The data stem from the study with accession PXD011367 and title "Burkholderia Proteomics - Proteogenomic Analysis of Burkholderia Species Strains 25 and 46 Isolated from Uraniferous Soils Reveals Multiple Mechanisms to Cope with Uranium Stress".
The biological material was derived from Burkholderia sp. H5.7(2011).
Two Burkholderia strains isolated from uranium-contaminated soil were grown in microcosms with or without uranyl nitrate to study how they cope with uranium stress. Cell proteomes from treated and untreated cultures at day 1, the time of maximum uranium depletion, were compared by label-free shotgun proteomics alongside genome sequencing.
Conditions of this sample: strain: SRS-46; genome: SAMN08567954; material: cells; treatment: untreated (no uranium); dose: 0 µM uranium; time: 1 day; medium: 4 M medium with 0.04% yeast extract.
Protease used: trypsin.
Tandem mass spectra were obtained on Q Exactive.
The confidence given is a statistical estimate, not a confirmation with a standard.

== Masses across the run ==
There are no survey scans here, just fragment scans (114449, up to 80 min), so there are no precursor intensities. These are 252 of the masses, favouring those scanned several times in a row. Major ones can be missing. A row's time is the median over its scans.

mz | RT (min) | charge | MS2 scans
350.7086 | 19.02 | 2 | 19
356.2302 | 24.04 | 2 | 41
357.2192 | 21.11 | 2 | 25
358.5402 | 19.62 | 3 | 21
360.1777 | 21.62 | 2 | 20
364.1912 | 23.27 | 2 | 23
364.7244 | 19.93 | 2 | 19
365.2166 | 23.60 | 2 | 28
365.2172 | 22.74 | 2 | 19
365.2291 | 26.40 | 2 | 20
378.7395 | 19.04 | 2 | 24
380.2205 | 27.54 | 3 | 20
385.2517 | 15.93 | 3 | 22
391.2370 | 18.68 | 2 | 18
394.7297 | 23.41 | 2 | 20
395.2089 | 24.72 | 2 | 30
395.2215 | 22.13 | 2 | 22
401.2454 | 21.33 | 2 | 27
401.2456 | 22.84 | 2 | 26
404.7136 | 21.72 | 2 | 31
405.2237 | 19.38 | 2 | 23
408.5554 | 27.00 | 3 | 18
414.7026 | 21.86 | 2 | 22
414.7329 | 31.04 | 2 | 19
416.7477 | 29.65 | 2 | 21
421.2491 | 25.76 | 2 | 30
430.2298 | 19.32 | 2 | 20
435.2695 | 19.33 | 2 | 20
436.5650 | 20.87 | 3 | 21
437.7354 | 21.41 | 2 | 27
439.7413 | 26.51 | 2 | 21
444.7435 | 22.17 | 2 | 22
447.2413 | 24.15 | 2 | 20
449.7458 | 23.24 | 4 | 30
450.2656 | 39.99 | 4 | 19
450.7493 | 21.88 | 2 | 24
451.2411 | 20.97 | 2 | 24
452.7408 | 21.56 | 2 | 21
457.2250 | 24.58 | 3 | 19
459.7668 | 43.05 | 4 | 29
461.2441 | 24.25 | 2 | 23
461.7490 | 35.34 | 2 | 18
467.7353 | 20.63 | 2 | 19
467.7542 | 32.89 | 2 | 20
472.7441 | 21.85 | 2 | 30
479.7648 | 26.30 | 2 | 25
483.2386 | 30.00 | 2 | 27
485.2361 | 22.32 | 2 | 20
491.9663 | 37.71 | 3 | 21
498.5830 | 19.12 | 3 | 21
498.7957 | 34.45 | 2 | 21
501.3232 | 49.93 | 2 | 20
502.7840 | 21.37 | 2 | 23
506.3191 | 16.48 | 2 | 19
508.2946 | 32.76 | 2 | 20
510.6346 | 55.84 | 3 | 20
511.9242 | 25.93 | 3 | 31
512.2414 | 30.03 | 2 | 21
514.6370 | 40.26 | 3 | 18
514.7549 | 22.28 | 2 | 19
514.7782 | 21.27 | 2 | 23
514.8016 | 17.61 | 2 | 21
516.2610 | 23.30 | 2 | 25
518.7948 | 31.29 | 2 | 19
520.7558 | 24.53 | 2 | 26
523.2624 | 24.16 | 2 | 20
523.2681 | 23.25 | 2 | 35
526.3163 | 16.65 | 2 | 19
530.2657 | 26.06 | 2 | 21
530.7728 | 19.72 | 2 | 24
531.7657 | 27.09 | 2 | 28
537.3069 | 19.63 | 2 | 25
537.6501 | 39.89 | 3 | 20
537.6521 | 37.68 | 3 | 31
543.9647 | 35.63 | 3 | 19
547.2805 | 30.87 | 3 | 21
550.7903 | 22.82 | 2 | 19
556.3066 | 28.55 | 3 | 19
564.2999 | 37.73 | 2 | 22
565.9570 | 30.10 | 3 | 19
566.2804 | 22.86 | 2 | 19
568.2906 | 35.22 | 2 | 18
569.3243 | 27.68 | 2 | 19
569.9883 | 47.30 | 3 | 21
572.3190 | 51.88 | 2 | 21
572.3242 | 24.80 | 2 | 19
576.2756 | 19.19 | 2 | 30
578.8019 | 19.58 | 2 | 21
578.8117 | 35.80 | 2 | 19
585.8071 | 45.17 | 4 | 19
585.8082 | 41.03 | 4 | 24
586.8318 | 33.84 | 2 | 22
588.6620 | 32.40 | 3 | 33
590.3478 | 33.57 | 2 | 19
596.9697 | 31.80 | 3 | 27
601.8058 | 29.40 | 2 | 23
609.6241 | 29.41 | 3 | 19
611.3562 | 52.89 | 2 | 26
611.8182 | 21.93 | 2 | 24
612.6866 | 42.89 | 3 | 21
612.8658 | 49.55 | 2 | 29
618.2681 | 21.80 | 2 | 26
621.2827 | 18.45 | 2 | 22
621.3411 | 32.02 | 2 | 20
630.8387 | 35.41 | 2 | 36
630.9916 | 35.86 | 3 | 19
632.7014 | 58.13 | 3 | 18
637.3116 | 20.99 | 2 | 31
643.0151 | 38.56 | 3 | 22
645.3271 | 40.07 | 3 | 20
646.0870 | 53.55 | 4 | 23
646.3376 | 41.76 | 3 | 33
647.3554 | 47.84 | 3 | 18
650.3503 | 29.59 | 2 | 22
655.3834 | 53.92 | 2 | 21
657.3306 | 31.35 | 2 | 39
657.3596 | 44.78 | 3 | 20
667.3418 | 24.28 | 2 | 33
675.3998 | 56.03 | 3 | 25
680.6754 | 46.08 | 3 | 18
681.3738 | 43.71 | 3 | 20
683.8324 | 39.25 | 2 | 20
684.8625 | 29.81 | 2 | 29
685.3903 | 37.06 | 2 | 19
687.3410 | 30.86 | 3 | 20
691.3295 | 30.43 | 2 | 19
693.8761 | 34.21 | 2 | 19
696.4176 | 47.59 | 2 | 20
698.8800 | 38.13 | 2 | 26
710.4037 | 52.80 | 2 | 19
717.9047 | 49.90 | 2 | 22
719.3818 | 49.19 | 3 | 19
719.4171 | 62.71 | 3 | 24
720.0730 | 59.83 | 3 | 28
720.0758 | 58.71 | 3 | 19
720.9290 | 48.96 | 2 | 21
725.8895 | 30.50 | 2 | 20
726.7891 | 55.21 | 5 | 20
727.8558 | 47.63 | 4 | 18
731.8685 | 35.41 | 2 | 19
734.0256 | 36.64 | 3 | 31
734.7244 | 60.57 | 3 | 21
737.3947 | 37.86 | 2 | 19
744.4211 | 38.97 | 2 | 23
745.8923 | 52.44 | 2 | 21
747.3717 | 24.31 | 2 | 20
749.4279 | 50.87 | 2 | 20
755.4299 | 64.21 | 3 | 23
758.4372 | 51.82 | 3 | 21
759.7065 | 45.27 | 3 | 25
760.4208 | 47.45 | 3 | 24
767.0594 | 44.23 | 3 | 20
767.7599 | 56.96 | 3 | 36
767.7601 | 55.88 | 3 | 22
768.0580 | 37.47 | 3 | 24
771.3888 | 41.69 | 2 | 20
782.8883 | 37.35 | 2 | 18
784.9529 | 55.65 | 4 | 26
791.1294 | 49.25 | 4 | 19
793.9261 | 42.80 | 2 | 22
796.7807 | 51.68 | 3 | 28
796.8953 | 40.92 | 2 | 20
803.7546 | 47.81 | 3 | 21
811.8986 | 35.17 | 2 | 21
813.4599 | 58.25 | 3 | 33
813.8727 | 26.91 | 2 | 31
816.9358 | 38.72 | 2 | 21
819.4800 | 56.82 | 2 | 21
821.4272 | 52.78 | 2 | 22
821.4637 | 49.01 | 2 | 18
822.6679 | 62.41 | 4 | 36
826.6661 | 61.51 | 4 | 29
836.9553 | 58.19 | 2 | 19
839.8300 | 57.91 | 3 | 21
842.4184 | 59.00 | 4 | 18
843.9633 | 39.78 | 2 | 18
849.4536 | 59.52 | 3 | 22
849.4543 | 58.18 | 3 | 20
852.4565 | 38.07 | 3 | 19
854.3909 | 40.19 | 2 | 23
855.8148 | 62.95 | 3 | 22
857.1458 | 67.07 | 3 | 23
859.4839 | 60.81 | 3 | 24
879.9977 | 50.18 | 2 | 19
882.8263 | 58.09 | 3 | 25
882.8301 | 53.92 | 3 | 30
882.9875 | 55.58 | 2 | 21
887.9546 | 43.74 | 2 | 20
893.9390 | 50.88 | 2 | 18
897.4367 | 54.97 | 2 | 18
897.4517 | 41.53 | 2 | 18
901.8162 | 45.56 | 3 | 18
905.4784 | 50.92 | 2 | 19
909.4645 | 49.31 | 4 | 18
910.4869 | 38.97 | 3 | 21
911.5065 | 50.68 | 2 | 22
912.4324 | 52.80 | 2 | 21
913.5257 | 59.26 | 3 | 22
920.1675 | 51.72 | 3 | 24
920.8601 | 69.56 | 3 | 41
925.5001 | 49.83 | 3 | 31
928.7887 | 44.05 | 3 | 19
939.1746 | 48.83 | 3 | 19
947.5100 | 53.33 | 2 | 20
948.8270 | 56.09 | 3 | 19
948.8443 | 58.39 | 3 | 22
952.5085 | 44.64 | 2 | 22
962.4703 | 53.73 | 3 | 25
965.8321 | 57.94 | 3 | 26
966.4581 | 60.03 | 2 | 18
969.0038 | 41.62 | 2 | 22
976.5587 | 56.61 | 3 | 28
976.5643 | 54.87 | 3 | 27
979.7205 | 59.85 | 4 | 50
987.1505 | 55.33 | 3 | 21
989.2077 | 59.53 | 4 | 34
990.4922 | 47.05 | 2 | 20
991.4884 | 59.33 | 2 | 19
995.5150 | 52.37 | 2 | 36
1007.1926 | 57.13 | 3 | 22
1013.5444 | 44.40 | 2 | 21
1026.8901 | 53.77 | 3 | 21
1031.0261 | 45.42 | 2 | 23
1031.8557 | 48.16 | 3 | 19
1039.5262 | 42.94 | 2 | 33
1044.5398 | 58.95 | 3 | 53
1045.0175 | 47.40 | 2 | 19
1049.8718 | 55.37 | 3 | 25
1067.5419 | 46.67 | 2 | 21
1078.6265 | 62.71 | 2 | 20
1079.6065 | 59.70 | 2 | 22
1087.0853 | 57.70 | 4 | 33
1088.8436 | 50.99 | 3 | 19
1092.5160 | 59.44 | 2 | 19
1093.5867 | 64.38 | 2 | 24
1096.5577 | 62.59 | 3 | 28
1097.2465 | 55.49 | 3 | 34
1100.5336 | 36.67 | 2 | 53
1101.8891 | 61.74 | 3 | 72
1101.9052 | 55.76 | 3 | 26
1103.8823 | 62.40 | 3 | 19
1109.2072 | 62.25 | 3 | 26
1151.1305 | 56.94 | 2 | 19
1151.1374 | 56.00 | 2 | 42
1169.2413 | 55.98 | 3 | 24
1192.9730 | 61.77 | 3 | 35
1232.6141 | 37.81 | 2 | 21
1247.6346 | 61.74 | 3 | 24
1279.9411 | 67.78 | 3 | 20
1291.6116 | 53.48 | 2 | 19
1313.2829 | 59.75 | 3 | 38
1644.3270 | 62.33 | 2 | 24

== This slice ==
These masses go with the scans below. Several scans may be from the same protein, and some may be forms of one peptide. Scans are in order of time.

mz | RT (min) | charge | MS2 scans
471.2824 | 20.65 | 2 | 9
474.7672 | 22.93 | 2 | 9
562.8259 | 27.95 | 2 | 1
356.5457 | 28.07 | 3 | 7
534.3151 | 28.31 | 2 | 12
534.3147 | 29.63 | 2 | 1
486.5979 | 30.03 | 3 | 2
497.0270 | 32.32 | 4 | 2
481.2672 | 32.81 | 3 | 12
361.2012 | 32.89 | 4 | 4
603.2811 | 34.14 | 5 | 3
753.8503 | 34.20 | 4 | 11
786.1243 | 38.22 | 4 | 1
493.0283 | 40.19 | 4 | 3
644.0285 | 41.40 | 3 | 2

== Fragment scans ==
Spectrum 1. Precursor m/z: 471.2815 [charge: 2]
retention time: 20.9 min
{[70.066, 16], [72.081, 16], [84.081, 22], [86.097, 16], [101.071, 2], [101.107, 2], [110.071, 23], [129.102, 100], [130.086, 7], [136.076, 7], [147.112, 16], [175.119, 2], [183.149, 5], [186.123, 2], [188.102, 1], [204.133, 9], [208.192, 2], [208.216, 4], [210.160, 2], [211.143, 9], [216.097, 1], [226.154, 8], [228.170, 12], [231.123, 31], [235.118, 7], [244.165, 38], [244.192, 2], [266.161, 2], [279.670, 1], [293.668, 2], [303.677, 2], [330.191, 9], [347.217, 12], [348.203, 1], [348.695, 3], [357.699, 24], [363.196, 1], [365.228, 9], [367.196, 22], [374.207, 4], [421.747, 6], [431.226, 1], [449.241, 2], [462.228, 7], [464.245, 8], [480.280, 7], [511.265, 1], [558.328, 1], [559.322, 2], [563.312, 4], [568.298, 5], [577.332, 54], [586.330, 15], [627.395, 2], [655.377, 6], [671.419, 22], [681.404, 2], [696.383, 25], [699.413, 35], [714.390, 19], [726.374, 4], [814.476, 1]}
Fragment ions: 129.102 [y1-18] | 577.332 [y5] | 357.699 [y6(2+)] | 110.071 [immonium H] | 367.196 [y3] | 84.081 [immonium K-17] | 714.390 [y6] | 72.081 [immonium V] | 147.112 [y1] | 86.097 [immonium L/I] | 70.066 [immonium P] | 347.217 [b3-18] | 228.170 [b2] | 204.133 [y2] | 365.228 [b3] | 211.143 [b2-17] | 136.076 [immonium Y] | 480.280 [y4] | 235.118 [internal HP] | 130.086 [y1-17] | 421.747 [y7(2+)] | 374.207 [internal PIY] | 186.123 [y2-18] | 210.160 [b2-18] | 101.107 [immonium K] | 266.161 [internal KH] | 431.226 [internal PIYG] | 511.265 [internal HPIY] | 348.203 [b3-17] | 279.670 [b5-17(2+)]
Proposed peptides:
1. VKHPIYGK | high
From: Small ribosomal subunit protein uS17 (rpsQ, A0A2S8IPS7, Burkholderia cepacia)

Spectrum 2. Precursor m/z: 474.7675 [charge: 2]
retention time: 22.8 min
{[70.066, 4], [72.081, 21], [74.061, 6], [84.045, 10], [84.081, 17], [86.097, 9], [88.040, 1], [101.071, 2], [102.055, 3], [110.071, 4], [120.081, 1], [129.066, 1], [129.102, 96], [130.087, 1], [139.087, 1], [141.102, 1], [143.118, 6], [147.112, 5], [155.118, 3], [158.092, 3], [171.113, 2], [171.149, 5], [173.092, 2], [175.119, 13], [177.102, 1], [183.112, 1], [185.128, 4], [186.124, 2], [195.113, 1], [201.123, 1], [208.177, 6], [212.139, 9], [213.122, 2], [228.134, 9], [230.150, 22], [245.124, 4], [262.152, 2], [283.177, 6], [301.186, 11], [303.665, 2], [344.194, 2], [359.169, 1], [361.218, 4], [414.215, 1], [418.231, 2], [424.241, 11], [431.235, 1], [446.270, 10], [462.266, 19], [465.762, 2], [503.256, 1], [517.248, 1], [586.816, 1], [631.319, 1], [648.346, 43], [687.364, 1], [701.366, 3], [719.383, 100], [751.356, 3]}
Fragment ions: 719.383 [y6] | 648.346 [y5] | 230.150 [b2] | 72.081 [immonium V] | 462.266 [y4] | 84.081 [immonium K-17] | 175.119 [y1] | 424.241 [y7(2+)] | 301.186 [b3] | 212.139 [b2-18] | 74.061 [a1] | 283.177 [b3-18] | 361.218 [y3] | 245.124 [y2-17] | 701.366 [y6-18] | 158.092 [y1-17] | 465.762 [precursor-18(2+)] | 344.194 [b6(2+)] | 262.152 [y2] | 213.122 [b2-17] | 201.123 [internal TV] | 359.169 [internal AWT] | 631.319 [y5-17] | 183.112 [internal TV-18]
Proposed peptides:
1. TKAWTVSR | high
From: Small ribosomal subunit protein uS17 (rpsQ, A0A2S8IPS7, Burkholderia cepacia)

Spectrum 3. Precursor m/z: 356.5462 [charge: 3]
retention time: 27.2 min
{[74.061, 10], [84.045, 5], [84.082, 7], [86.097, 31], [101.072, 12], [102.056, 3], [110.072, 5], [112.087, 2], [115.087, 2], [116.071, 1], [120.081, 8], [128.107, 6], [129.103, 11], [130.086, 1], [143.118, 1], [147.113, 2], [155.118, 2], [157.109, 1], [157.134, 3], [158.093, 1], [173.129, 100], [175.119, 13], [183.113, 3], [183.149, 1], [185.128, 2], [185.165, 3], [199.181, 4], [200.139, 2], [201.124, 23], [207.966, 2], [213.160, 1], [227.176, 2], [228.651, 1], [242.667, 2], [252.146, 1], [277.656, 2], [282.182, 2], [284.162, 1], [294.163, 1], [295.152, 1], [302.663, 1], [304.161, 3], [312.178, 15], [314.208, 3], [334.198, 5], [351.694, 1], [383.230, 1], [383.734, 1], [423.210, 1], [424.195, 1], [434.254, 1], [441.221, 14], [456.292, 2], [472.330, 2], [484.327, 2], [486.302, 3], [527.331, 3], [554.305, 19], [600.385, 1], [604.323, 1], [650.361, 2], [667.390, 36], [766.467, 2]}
Fragment ions: 173.129 [a2] | 667.390 [y5] | 86.097 [immonium L/I] | 201.124 [b2] | 554.305 [y4] | 312.178 [y2] | 441.221 [y3] | 175.119 [y1] | 74.061 [a1] | 84.045 [immonium E-18] | 334.198 [y5(2+)] | 110.072 [immonium H] | 199.181 [internal LI-28] | 183.113 [b2-18] | 185.165 [internal VL-28] | 102.056 [immonium E] | 314.208 [internal TVL] | 112.087 [immonium R-17] | 650.361 [y5-17] | 277.656 [y4(2+)] | 227.176 [internal LI] | 158.093 [y1-17] | 423.210 [y3-18] | 284.162 [b3-18] | 295.152 [y2-17] | 383.734 [y6(2+)] | 213.160 [internal VL] | 383.230 [b4-18] | 424.195 [y3-17] | 157.109 [y1-18] | 434.254 [y7(2+)]
Proposed peptides:
1. TVTVLIEHR | high
From: Small ribosomal subunit protein uS17 (rpsQ, A0A2S8IPS7, Burkholderia cepacia)

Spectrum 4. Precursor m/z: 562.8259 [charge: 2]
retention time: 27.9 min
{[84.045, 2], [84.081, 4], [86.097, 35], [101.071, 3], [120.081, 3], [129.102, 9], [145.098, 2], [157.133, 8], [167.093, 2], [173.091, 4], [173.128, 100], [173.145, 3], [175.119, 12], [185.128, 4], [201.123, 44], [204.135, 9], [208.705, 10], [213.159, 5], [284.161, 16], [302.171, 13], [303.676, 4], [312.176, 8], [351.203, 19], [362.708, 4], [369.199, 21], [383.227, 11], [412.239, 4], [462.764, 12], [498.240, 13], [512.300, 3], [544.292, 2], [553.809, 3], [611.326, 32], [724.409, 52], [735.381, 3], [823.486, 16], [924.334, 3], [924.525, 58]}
Compared with scan 3, the neutral mass is about 57.02 Da heavier. The peaks in common include that scan's b2 and y1. Shifted by that mass, divided by the ion's charge: that scan's y2 to 369.199, y3 to 498.240, y4 to 611.326, y5 to 724.409, y5(2+) to 362.708.
Fragment ions: 173.128 [a2] | 924.525 [y7] | 724.409 [y5] | 201.123 [b2] | 86.097 [immonium L/I] | 611.326 [y4] | 369.199 [y2] | 284.161 [b3-18] | 302.171 [b3] | 498.240 [y3] | 462.764 [y7(2+)] | 175.119 [y1] | 383.227 [b4-18] | 213.159 [internal VL] | 412.239 [y6(2+)] | 362.708 [y5(2+)] | 512.300 [y8(2+)] | 84.045 [immonium E-18]
Proposed peptides:
1. TVTVLIEH(+57.02)R | low
2. TVTVLIE(+57.02)HR | very low
Same sequence; the site is what is uncertain.
From: Small ribosomal subunit protein uS17 (rpsQ, A0A2S8IPS7, Burkholderia cepacia), if the peptide is right

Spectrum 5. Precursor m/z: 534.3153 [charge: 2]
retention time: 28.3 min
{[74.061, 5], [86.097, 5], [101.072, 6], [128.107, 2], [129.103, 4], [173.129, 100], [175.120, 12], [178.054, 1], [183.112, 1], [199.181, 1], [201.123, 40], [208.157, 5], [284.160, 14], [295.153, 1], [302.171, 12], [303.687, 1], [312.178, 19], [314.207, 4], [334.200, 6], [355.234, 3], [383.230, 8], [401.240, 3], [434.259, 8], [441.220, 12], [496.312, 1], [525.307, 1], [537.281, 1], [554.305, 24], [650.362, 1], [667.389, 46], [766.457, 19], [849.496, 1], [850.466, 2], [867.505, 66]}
The same neutral mass as scan 3, in a different charge state. Shared peaks include that scan's b2, y1, y2, y3, y4, y5, y5(2+) and y7(2+).
Fragment ions: 173.129 [a2] | 867.505 [y7] | 667.389 [y5] | 201.123 [b2] | 554.305 [y4] | 312.178 [y2] | 766.457 [y6] | 284.160 [b3-18] | 175.120 [y1] | 441.220 [y3] | 302.171 [b3] | 434.259 [y7(2+)] | 383.230 [b4-18] | 334.200 [y5(2+)] | 86.097 [immonium L/I] | 74.061 [a1] | 314.207 [internal TVL] | 401.240 [b4] | 496.312 [b5-18] | 650.362 [y5-17] | 183.112 [b2-18] | 525.307 [precursor-18(2+)] | 849.496 [y7-18] | 537.281 [y4-17] | 295.153 [y2-17]
Proposed peptides:
1. TVTVLIEHR | high
From: Small ribosomal subunit protein uS17 (rpsQ, A0A2S8IPS7, Burkholderia cepacia)

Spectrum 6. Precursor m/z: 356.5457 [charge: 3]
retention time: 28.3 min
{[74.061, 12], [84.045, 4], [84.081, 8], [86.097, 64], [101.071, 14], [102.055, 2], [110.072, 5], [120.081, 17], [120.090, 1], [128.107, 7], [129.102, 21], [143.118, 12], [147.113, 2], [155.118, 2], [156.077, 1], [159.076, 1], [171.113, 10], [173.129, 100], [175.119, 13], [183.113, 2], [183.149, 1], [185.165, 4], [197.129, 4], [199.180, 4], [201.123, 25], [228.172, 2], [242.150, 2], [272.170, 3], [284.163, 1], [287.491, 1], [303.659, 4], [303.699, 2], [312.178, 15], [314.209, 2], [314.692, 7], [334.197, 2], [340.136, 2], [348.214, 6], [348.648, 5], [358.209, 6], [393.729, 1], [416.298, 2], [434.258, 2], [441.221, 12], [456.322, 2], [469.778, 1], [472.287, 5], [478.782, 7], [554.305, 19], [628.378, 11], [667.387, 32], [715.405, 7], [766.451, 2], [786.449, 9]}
Same neutral mass as scan 5, at another charge and at about the same time. The peaks in common include that scan's y1, y2, y3, y4, y5, y5(2+), y6 and y7(2+).
Fragment ions: 173.129 [a2] | 86.097 [immonium L/I] | 667.387 [y5] | 201.123 [b2] | 554.305 [y4] | 312.178 [y2] | 175.119 [y1] | 74.061 [a1] | 441.221 [y3] | 110.072 [immonium H] | 84.045 [immonium E-18] | 334.197 [y5(2+)] | 183.113 [b2-18] | 766.451 [y6] | 102.055 [immonium E] | 314.209 [internal TVL] | 434.258 [y7(2+)] | 284.163 [b3-18]
Proposed peptides:
1. TVTVLIEHR | high
From: Small ribosomal subunit protein uS17 (rpsQ, A0A2S8IPS7, Burkholderia cepacia)
Likely interfering peptide: IGLASPDKIR, 3+, precursor 357.22. Ions: 171.113 [b2] | 416.298 [y3] | 628.378 [y5] | 715.405 [y6] | 786.449 [y7]

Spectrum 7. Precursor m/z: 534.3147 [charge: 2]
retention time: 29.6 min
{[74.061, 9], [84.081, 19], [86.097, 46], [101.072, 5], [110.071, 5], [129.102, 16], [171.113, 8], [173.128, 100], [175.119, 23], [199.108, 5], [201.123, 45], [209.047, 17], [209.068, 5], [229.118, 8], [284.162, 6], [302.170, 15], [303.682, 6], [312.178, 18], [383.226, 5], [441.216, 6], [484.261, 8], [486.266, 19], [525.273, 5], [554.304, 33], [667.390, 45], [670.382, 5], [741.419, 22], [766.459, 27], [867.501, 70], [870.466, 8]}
The same neutral mass as scan 6, at another charge. Shared peaks include scan 6's b2, y1, y2, y3, y4, y5 and y6.
Fragment ions: 173.128 [a2] | 867.501 [y7] | 86.097 [immonium L/I] | 201.123 [b2] | 667.390 [y5] | 554.304 [y4] | 766.459 [y6] | 175.119 [y1] | 312.178 [y2] | 302.170 [b3] | 74.061 [a1] | 284.162 [b3-18] | 441.216 [y3] | 383.226 [b4-18] | 110.071 [immonium H]
Proposed peptides:
1. TVTVLIEHR | high
From: Small ribosomal subunit protein uS17 (rpsQ, A0A2S8IPS7, Burkholderia cepacia)

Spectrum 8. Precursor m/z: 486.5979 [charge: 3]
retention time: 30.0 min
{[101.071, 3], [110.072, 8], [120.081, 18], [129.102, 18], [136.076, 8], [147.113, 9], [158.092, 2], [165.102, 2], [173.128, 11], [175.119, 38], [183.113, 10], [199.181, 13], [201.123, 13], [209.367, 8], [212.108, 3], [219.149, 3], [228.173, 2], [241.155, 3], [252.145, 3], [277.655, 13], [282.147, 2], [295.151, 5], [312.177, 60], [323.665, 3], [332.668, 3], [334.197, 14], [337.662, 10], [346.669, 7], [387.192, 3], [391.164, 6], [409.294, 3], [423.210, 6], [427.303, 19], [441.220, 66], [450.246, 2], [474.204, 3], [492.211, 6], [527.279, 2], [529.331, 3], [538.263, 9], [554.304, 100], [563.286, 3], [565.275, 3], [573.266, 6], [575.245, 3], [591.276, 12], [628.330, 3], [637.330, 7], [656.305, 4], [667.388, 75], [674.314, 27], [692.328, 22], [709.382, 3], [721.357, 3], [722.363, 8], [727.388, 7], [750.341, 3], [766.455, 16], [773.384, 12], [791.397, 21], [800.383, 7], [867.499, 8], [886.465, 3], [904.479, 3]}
Against scan 3, the neutral mass is about 390.16 Da heavier. Shared peaks include that scan's y1, y2, y3, y4, y4(2+), y5 and y5(2+). Shifted by that mass: scan 3's b2 to 591.276 (b5 here).
Fragment ions: 554.304 [y4] | 667.388 [y5] | 441.220 [y3] | 312.177 [y2] | 175.119 [y1] | 674.314 [b6-18] | 692.328 [b6] | 791.397 [b7] | 766.455 [y6] | 334.197 [y5(2+)] | 277.655 [y4(2+)] | 201.123 [internal TV] | 591.276 [b5] | 773.384 [b7-18] | 173.128 [internal TV-28] | 337.662 [b6-18(2+)] | 183.113 [internal TV-18] | 110.072 [immonium H] | 867.499 [y7] | 346.669 [b6(2+)] | 391.164 [b3] | 573.266 [b5-18] | 492.211 [b4] | 423.210 [y3-18] | 295.151 [y2-17] | 474.204 [b4-18] | 387.192 [b7-18(2+)] | 886.465 [b8-18] | 563.286 [a5] | 904.479 [b8] | 212.108 [y3-18(2+)] | 628.330 [b6-64] | 158.092 [y1-17] | 527.279 [b5-64]
Proposed peptides:
1. M(+15.99)DKTVTVLIEHR | high
From: Small ribosomal subunit protein uS17 (rpsQ, A0A2S8IPS7, Burkholderia cepacia)

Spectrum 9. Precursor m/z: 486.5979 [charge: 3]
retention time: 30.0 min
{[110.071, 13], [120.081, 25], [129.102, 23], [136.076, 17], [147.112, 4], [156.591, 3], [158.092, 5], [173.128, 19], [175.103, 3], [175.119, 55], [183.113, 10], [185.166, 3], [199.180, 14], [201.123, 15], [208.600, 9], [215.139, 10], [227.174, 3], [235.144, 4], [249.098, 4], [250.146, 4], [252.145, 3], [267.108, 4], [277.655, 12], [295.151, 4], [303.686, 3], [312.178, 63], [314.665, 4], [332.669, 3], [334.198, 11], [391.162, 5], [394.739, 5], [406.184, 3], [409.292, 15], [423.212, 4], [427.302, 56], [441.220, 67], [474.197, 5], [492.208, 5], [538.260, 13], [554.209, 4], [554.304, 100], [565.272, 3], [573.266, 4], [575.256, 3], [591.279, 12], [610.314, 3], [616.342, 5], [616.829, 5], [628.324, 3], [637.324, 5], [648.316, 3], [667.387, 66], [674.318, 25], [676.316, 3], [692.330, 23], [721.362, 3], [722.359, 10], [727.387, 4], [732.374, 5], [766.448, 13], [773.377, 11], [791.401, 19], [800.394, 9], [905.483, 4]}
Same precursor as scan 8 and at about the same time. The peaks in common include that scan's y1, y2, y3, y4, y4(2+), y5, y5(2+) and y6.
Fragment ions: 554.304 [y4] | 441.220 [y3] | 667.387 [y5] | 312.178 [y2] | 175.119 [y1] | 674.318 [b6-18] | 692.330 [b6] | 791.401 [b7] | 173.128 [internal TV-28] | 201.123 [internal TV] | 199.180 [internal LI-28] | 110.071 [immonium H] | 766.448 [y6] | 277.655 [y4(2+)] | 591.279 [b5] | 334.198 [y5(2+)] | 183.113 [internal TV-18] | 492.208 [b4] | 391.162 [b3] | 158.092 [y1-17] | 474.197 [b4-18] | 267.108 [internal EH] | 423.212 [y3-18] | 249.098 [internal EH-18] | 295.151 [y2-17] | 573.266 [b5-18] | 227.174 [internal LI] | 156.591 [y2(2+)]
Proposed peptides:
1. M(+15.99)DKTVTVLIEHR | high
From: Small ribosomal subunit protein uS17 (rpsQ, A0A2S8IPS7, Burkholderia cepacia)

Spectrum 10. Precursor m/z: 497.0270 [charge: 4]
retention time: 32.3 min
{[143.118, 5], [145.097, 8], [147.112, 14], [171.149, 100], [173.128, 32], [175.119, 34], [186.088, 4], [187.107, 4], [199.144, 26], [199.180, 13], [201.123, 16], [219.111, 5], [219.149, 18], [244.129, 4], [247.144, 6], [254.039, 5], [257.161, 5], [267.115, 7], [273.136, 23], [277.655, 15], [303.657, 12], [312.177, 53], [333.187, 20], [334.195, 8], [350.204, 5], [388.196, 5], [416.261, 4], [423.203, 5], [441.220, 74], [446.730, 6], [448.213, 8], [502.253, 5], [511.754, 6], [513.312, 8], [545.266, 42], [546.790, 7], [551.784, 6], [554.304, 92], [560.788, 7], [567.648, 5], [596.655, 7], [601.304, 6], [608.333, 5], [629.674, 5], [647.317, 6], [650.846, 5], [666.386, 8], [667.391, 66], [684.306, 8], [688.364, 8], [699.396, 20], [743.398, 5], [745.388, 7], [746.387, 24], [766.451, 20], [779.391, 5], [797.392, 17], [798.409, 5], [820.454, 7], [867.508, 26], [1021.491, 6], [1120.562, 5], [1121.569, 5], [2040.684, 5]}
Compared with scan 8, the neutral mass is about 527.31 Da heavier. Shared peaks include scan 8's y2, y3, y4, y4(2+), y5, y5(2+), y6 and y7.
Fragment ions: 171.149 [a2] | 554.304 [y4] | 441.220 [y3] | 667.391 [y5] | 312.177 [y2] | 175.119 [y1] | 173.128 [internal TV-28] | 867.508 [y7] | 199.144 [b2] | 766.451 [y6] | 201.123 [internal TV] | 277.655 [y4(2+)] | 334.195 [y5(2+)] | 650.846 [b12-18(2+)] | 187.107 [internal VS] | 244.129 [internal DK]
Proposed peptides:
1. VVSNKM(+15.99)DKTVTVLIEHR | high
From: Small ribosomal subunit protein uS17 (rpsQ, A0A2S8IPS7, Burkholderia cepacia)
Likely interfering peptide: C(+57.02)VSHTVLFPDGTR, 3+, precursor 496.91. Ions: 333.187 [y3] | 448.213 [y4] | 545.266 [y5] | 797.392 [b7]

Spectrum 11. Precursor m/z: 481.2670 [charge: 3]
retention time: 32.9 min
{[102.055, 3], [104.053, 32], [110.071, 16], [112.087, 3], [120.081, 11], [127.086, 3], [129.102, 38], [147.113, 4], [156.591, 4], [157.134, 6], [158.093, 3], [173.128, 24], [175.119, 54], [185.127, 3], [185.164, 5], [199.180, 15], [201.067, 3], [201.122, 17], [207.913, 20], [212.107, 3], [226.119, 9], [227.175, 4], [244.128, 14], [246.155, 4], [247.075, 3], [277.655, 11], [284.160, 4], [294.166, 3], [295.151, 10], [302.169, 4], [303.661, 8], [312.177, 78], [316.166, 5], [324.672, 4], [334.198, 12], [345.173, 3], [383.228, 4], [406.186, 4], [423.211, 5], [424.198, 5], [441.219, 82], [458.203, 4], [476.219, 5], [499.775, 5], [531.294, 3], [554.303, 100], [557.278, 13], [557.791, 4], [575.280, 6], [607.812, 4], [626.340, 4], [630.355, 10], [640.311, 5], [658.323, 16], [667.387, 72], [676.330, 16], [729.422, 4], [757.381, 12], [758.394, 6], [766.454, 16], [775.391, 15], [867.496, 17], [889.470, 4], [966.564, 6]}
Against scan 8, this peptide measures about 15.99 Da lighter. The peaks in common include that scan's y2, y3, y4, y4(2+), y5, y5(2+), y6 and y7. Moved by the same mass: that scan's b4 to 476.219, b5 to 575.280, b6 to 676.330, b7 to 775.391.
Fragment ions: 554.303 [y4] | 441.219 [y3] | 312.177 [y2] | 667.387 [y5] | 175.119 [y1] | 104.053 [immonium M] | 173.128 [internal TV-28] | 867.496 [y7] | 201.122 [internal TV] | 658.323 [b6-18] | 110.071 [immonium H] | 766.454 [y6] | 676.330 [b6] | 199.180 [internal LI-28] | 775.391 [b7] | 244.128 [internal DK] | 557.278 [b5-18] | 757.381 [b7-18] | 334.198 [y5(2+)] | 277.655 [y4(2+)] | 295.151 [y2-17] | 966.564 [y8] | 575.280 [b5] | 424.198 [y3-17] | 476.219 [b4] | 423.211 [y3-18] | 302.169 [internal TVT] | 227.175 [internal LI] | 458.203 [b4-18] | 284.160 [internal TVT-18] | 156.591 [y2(2+)] | 247.075 [b2] | 294.166 [y2-18] | 212.107 [y3-18(2+)] | 112.087 [immonium R-17] | 158.093 [y1-17] | 345.173 [internal DKT] | 102.055 [immonium E]
Proposed peptides:
1. MDKTVTVLIEHR | high
From: Small ribosomal subunit protein uS17 (rpsQ, A0A2S8IPS7, Burkholderia cepacia)

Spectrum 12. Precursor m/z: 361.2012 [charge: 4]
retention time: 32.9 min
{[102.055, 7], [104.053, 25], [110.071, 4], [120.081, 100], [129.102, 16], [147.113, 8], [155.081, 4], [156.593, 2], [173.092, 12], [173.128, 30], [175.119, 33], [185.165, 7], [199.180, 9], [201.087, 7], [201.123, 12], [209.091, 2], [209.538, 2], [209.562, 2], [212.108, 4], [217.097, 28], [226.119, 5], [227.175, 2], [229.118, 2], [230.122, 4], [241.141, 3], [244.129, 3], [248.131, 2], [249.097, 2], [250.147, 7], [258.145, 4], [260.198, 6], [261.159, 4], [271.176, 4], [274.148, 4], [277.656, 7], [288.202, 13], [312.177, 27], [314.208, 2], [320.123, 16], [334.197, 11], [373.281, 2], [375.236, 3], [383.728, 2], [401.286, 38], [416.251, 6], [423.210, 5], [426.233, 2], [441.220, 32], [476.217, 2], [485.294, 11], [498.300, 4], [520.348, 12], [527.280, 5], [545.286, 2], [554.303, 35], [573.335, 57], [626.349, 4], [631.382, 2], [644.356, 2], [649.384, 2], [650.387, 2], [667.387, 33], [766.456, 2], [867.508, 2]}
The same neutral mass as scan 11, in a different charge state and at about the same time. Recurring here: scan 11's y2(2+), y3, y4, y4(2+), y5, y5(2+), y6 and y7.
Fragment ions: 554.303 [y4] | 667.387 [y5] | 175.119 [y1] | 441.220 [y3] | 312.177 [y2] | 104.053 [immonium M] | 334.197 [y5(2+)] | 102.055 [immonium E] | 277.656 [y4(2+)] | 423.210 [y3-18] | 110.071 [immonium H] | 212.108 [y3-18(2+)] | 476.217 [b4] | 867.508 [y7] | 383.728 [y6(2+)] | 766.456 [y6] | 314.208 [internal TVL] | 156.593 [y2(2+)]
Proposed peptides:
1. MDKTVTVLIEHR | high
From: Small ribosomal subunit protein uS17 (rpsQ, A0A2S8IPS7, Burkholderia cepacia)

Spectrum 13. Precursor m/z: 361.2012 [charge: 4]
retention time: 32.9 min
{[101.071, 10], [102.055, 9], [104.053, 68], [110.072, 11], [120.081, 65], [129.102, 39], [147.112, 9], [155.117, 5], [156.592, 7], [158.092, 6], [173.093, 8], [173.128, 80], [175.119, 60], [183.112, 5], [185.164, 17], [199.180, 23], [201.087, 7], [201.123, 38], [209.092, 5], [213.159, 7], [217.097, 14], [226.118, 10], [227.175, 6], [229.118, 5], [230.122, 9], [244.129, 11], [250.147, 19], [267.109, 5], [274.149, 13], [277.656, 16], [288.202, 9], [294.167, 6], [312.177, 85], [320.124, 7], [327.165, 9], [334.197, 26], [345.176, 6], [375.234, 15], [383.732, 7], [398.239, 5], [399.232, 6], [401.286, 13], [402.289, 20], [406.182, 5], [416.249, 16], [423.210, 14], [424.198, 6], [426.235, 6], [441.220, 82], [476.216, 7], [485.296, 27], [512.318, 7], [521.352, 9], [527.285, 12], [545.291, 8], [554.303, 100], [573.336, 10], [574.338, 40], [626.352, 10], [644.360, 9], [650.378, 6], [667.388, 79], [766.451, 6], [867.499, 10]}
The same precursor as scan 12 and at about the same time. Shared peaks include scan 12's y3, y4, y4(2+), y5, y5(2+), y6, y6(2+) and y7.
Fragment ions: 554.303 [y4] | 312.177 [y2] | 441.220 [y3] | 173.128 [internal TV-28] | 667.388 [y5] | 104.053 [immonium M] | 175.119 [y1] | 201.123 [internal TV] | 334.197 [y5(2+)] | 199.180 [internal LI-28] | 185.164 [internal VL-28] | 277.656 [y4(2+)] | 423.210 [y3-18] | 110.072 [immonium H] | 244.129 [internal DK] | 867.499 [y7] | 327.165 [internal DKT-18] | 102.055 [immonium E] | 476.216 [b4] | 156.592 [y2(2+)] | 213.159 [internal VL] | 383.732 [y6(2+)] | 294.167 [y2-18] | 345.176 [internal DKT] | 424.198 [y3-17] | 766.451 [y6] | 158.092 [y1-17] | 227.175 [internal LI] | 267.109 [internal EH] | 183.112 [internal TV-18]
Proposed peptides:
1. MDKTVTVLIEHR | high
From: Small ribosomal subunit protein uS17 (rpsQ, A0A2S8IPS7, Burkholderia cepacia)

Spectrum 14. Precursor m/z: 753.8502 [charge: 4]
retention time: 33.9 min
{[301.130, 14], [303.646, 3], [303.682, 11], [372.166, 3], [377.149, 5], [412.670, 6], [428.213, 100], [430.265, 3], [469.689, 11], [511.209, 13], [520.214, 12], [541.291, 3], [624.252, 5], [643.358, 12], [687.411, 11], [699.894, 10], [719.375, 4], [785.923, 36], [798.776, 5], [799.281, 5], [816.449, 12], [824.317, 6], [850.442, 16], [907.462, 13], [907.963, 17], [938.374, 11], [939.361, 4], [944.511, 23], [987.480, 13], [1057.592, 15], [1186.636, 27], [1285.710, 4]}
Fragment ions: 785.923 [y14(2+)] | 1186.636 [y10] | 944.511 [y8] | 907.963 [y16(2+) M+1] | 850.442 [y15(2+)] | 1057.592 [y9] | 301.130 [b2] | 511.209 [b9-18(2+)] | 907.462 [y16(2+)] | 987.480 [y17(2+)] | 520.214 [b9(2+)] | 643.358 [y11(2+)] | 816.449 [y7] | 938.374 [b8] | 687.411 [y6] | 469.689 [b8(2+)] | 699.894 [y12(2+)] | 412.670 [b7(2+)] | 824.317 [b7] | 377.149 [b6(2+)] | 799.281 [b14-17(2+)] | 624.252 [b5] | 1285.710 [y11] | 430.265 [y4] | 372.166 [b3]
Proposed peptides:
1. YHAHDEANTC(+57.02)NEGDLVEIQETRPVSK | high
From: Small ribosomal subunit protein uS17 (rpsQ, A0A2S8IPS7, Burkholderia cepacia)

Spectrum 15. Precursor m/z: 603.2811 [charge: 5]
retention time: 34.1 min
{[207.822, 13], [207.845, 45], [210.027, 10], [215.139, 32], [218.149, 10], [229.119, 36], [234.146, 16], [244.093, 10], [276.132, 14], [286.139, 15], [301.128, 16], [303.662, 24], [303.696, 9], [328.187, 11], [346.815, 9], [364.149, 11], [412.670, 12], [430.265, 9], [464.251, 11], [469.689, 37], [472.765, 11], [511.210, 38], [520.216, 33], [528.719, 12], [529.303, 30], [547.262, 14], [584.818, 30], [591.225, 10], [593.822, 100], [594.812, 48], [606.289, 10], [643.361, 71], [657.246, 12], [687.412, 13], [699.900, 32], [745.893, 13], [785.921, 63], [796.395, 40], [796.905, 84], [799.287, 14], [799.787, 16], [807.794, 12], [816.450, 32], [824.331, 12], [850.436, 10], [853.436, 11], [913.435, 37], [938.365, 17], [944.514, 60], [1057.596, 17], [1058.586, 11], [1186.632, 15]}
Same neutral mass as scan 14, at another charge and at about the same time. Shared peaks include that scan's y7, y8, y9, y10, y11(2+), y12(2+), y14(2+) and y15(2+).
Fragment ions: 593.822 [y10(2+)] | 643.361 [y11(2+)] | 785.921 [y14(2+)] | 944.514 [y8] | 511.210 [b9-18(2+)] | 469.689 [b8(2+)] | 229.119 [internal DL] | 520.216 [b9(2+)] | 699.900 [y12(2+)] | 816.450 [y7] | 529.303 [y9(2+)] | 584.818 [y10-18(2+)] | 1057.596 [y9] | 938.365 [b8] | 301.128 [b2] | 234.146 [y2] | 799.787 [b14-17(2+) M+1] | 286.139 [internal GDL] | 1186.632 [y10] | 799.287 [b14-17(2+)] | 687.412 [y6] | 807.794 [b14(2+)] | 412.670 [b7(2+)] | 824.331 [b7] | 657.246 [b11(2+)] | 328.187 [internal DLV] | 472.765 [y8(2+)] | 464.251 [y8-17(2+)] | 244.093 [internal NE] | 591.225 [b10-18(2+)] | 850.436 [y15(2+)] | 430.265 [y4]
Proposed peptides:
1. YHAHDEANTC(+57.02)NEGDLVEIQETRPVSK | high
From: Small ribosomal subunit protein uS17 (rpsQ, A0A2S8IPS7, Burkholderia cepacia)

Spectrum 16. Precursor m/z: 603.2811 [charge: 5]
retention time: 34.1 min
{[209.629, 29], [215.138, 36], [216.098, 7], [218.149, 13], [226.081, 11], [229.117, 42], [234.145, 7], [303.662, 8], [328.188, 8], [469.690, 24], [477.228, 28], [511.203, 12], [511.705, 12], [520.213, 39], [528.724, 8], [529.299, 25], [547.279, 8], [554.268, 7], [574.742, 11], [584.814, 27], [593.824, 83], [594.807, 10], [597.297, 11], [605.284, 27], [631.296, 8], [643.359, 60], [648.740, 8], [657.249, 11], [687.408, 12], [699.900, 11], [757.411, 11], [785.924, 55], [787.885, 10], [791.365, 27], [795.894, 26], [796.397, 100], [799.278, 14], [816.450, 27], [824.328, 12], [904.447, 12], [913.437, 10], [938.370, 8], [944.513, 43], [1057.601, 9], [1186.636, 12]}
The same precursor as scan 15 and at about the same time. Recurring here: scan 15's y8, y9, y9(2+), y10, y10(2+), y11(2+), y12(2+) and y14(2+).
Fragment ions: 593.824 [y10(2+)] | 643.359 [y11(2+)] | 785.924 [y14(2+)] | 944.513 [y8] | 229.117 [internal DL] | 520.213 [b9(2+)] | 816.450 [y7] | 584.814 [y10-18(2+)] | 529.299 [y9(2+)] | 469.690 [b8(2+)] | 799.278 [b14-17(2+)] | 687.408 [y6] | 1186.636 [y10] | 824.328 [b7] | 511.705 [b9-17(2+)] | 511.203 [b9-18(2+)] | 757.411 [y13(2+)] | 699.900 [y12(2+)] | 657.249 [b11(2+)] | 1057.601 [y9] | 938.370 [b8] | 328.188 [internal DLV] | 648.740 [b11-17(2+)] | 234.145 [y2] | 216.098 [internal NT]
Proposed peptides:
1. YHAHDEANTC(+57.02)NEGDLVEIQETRPVSK | high
From: Small ribosomal subunit protein uS17 (rpsQ, A0A2S8IPS7, Burkholderia cepacia)

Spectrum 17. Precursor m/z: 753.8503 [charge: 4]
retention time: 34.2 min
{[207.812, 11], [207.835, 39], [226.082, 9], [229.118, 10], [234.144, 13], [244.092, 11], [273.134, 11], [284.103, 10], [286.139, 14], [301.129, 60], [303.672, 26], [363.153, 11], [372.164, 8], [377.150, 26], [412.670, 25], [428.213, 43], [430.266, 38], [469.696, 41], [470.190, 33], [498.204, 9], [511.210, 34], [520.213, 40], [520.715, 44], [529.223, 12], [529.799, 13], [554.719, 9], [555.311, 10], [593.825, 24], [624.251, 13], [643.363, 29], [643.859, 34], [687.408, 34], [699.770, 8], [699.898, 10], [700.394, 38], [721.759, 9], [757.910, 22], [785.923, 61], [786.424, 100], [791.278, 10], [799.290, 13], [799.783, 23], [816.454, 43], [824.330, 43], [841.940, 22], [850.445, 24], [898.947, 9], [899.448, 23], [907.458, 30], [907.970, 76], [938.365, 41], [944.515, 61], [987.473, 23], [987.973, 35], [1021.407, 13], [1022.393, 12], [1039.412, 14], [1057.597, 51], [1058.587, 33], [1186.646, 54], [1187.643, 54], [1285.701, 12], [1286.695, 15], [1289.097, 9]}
The same precursor as scan 14 and at about the same time. Recurring here: that scan's y10, y11, y11(2+), y12(2+), y14(2+), y15(2+), y16(2+) and y17(2+).
Fragment ions: 786.424 [y14(2+) M+1] | 785.923 [y14(2+)] | 944.515 [y8] | 301.129 [b2] | 1187.643 [y10 M+1] | 1186.646 [y10] | 1057.597 [y9] | 520.715 [b9(2+) M+1] | 824.330 [b7] | 816.454 [y7] | 469.696 [b8(2+)] | 938.365 [b8] | 520.213 [b9(2+)] | 430.266 [y4] | 987.973 [y17(2+) M+1] | 643.859 [y11(2+) M+1] | 511.210 [b9-18(2+)] | 687.408 [y6] | 907.458 [y16(2+)] | 643.363 [y11(2+)] | 377.150 [b6(2+)] | 412.670 [b7(2+)] | 593.825 [y10(2+)] | 850.445 [y15(2+)] | 987.473 [y17(2+)] | 841.940 [y15-17(2+)] | 1286.695 [y11 M+1] | 1039.412 [b9] | 286.139 [internal GDL] | 1021.407 [b9-18] | 234.144 [y2] | 799.290 [b14-17(2+)] | 624.251 [b5] | 1285.701 [y11] | 1022.393 [b9-17] | 244.092 [internal NE] | 273.134 [a2] | 699.898 [y12(2+)] | 229.118 [internal DL] | 721.759 [b12(2+)] | 226.082 [internal NE-18] | 898.947 [y16-17(2+)] | 372.164 [b3]
Proposed peptides:
1. YHAHDEANTC(+57.02)NEGDLVEIQETRPVSK | high
From: Small ribosomal subunit protein uS17 (rpsQ, A0A2S8IPS7, Burkholderia cepacia)

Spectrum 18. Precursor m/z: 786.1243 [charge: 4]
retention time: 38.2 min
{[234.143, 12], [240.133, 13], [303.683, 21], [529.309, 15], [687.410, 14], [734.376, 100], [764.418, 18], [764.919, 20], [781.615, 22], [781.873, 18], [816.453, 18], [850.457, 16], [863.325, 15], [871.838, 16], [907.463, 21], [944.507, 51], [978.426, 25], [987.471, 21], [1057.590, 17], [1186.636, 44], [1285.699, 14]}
Fragment ions: 944.507 [y8] | 1186.636 [y10] | 781.615 [precursor-17(4+)] | 907.463 [y16(2+)] | 987.471 [y17(2+)] | 816.453 [y7] | 781.873 [precursor-17(4+) M+1] | 1057.590 [y9] | 871.838 [b15(2+)] | 863.325 [b15-17(2+)] | 1285.699 [y11] | 687.410 [y6] | 234.143 [y2]
Proposed peptides:
1. KYHAHDEANTC(+57.02)NEGDLVEIQETRPVSK as its M+1 isotope | fairly high
From: Small ribosomal subunit protein uS17 (rpsQ, A0A2S8IPS7, Burkholderia cepacia)

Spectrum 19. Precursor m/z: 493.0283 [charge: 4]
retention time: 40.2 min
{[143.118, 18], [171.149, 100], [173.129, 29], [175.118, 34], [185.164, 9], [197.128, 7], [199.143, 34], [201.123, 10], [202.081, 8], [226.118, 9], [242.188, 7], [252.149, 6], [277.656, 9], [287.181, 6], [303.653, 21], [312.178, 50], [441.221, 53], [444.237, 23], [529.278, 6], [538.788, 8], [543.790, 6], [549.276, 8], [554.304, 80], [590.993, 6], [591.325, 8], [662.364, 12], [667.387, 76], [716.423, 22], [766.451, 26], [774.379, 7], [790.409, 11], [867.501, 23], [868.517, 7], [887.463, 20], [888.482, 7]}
Against scan 10, the neutral mass is about 15.99 Da lighter. Shared peaks include that scan's y1, y2, y3, y4, y4(2+), y5, y6 and y7.
Fragment ions: 171.149 [a2] | 554.304 [y4] | 667.387 [y5] | 441.221 [y3] | 312.178 [y2] | 199.143 [b2] | 175.118 [y1] | 173.129 [internal TV-28] | 766.451 [y6] | 867.501 [y7] | 201.123 [internal TV] | 277.656 [y4(2+)] | 591.325 [y15(3+) M+1] | 202.081 [internal SN] | 774.379 [b7] | 590.993 [y15(3+)]
Proposed peptides:
1. VVSNKMDKTVTVLIEHR | high
From: Small ribosomal subunit protein uS17 (rpsQ, A0A2S8IPS7, Burkholderia cepacia)

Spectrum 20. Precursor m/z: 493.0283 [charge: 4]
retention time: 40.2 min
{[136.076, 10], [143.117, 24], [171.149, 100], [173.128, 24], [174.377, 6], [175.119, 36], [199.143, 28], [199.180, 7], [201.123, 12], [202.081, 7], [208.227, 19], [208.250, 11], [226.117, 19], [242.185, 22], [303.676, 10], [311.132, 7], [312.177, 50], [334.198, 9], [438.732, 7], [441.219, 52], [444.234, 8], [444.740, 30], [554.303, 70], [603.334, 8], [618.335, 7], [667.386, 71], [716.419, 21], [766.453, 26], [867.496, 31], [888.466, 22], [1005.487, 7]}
Same precursor as scan 19 and at about the same time. Shared peaks include that scan's b2, y1, y2, y3, y4, y5, y6 and y7.
Fragment ions: 171.149 [a2] | 667.386 [y5] | 554.303 [y4] | 441.219 [y3] | 312.177 [y2] | 175.119 [y1] | 867.496 [y7] | 199.143 [b2] | 766.453 [y6] | 173.128 [internal TV-28] | 201.123 [internal TV] | 334.198 [y5(2+)] | 202.081 [internal SN]
Proposed peptides:
1. VVSNKMDKTVTVLIEHR | high
From: Small ribosomal subunit protein uS17 (rpsQ, A0A2S8IPS7, Burkholderia cepacia)

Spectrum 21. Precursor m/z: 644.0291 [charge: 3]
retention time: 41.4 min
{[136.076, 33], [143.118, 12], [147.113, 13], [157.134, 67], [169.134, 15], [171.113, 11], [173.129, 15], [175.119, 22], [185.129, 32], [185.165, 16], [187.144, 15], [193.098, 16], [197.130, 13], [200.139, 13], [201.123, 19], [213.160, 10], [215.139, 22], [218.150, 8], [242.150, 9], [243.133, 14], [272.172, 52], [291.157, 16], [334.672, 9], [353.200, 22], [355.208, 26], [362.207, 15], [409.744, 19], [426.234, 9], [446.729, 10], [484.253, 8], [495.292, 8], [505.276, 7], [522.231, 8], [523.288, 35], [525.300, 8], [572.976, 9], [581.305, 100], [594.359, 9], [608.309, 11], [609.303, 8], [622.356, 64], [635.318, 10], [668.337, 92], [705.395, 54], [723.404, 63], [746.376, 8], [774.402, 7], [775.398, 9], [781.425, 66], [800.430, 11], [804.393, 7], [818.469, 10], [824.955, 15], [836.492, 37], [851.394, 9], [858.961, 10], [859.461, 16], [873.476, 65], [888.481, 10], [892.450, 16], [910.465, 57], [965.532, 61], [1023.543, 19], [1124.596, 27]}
Fragment ions: 581.305 [y5] | 668.337 [y6] | 157.134 [a2] | 781.425 [y7] | 873.476 [y17(2+)] | 965.532 [precursor(2+)] | 910.465 [y8] | 523.288 [internal PPGGTL] | 185.129 [b2] | 1124.596 [y10] | 355.208 [y3] | 215.139 [internal TL] | 201.123 [y2-17] | 1023.543 [y9] | 892.450 [y8-18] | 291.157 [y5(2+)] | 185.165 [internal LV-28] | 824.955 [y16(2+)] | 187.144 [internal TL-28] | 243.133 [internal LE] | 147.113 [y1] | 200.139 [y2-18] | 197.130 [internal TL-18] | 446.729 [y8-18(2+)] | 213.160 [internal LV] | 334.672 [y6(2+)] | 426.234 [internal PGGTL] | 484.253 [y4] | 218.150 [y2]
Proposed peptides:
1. ALPPGGTLVTLELSPEHAK | high
From: Methyltransferase (VL15_10010, A0A0J5XA90, Burkholderia cepacia)

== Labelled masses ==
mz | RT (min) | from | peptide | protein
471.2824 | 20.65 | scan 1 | VKHPIYGK | rpsQ
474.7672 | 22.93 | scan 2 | TKAWTVSR | rpsQ
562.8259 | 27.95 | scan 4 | TVTVLIEH(+57.02)R (uncertain) | rpsQ, if the peptide is right
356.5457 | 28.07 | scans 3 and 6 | TVTVLIEHR | rpsQ
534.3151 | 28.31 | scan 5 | TVTVLIEHR | rpsQ
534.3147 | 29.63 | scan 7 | TVTVLIEHR | rpsQ
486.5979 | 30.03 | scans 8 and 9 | M(+15.99)DKTVTVLIEHR | rpsQ
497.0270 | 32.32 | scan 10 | VVSNKM(+15.99)DKTVTVLIEHR | rpsQ
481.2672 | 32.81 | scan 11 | MDKTVTVLIEHR | rpsQ
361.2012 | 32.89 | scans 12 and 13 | MDKTVTVLIEHR | rpsQ
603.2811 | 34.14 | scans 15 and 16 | YHAHDEANTC(+57.02)NEGDLVEIQETRPVSK | rpsQ
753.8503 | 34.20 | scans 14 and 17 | YHAHDEANTC(+57.02)NEGDLVEIQETRPVSK | rpsQ
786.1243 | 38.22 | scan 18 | KYHAHDEANTC(+57.02)NEGDLVEIQETRPVSK as its M+1 isotope | rpsQ
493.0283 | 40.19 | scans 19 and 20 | VVSNKMDKTVTVLIEHR | rpsQ
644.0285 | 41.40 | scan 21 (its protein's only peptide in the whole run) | ALPPGGTLVTLELSPEHAK | Methyltransferase (A0A0J5XA90) (rests on one peptide)

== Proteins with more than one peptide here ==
- Scans 1, 2, 3, 5, 6, 7, 8, 9, 10, 11, 12, 13, 14, 15, 16, 17, 18, 19 and 20: 7 peptides of Small ribosomal subunit protein uS17 (rpsQ, A0A2S8IPS7, Burkholderia cepacia). These scans cover residues 17-41 and 48-82 of its 90 residues. Scan 4 may belong here too.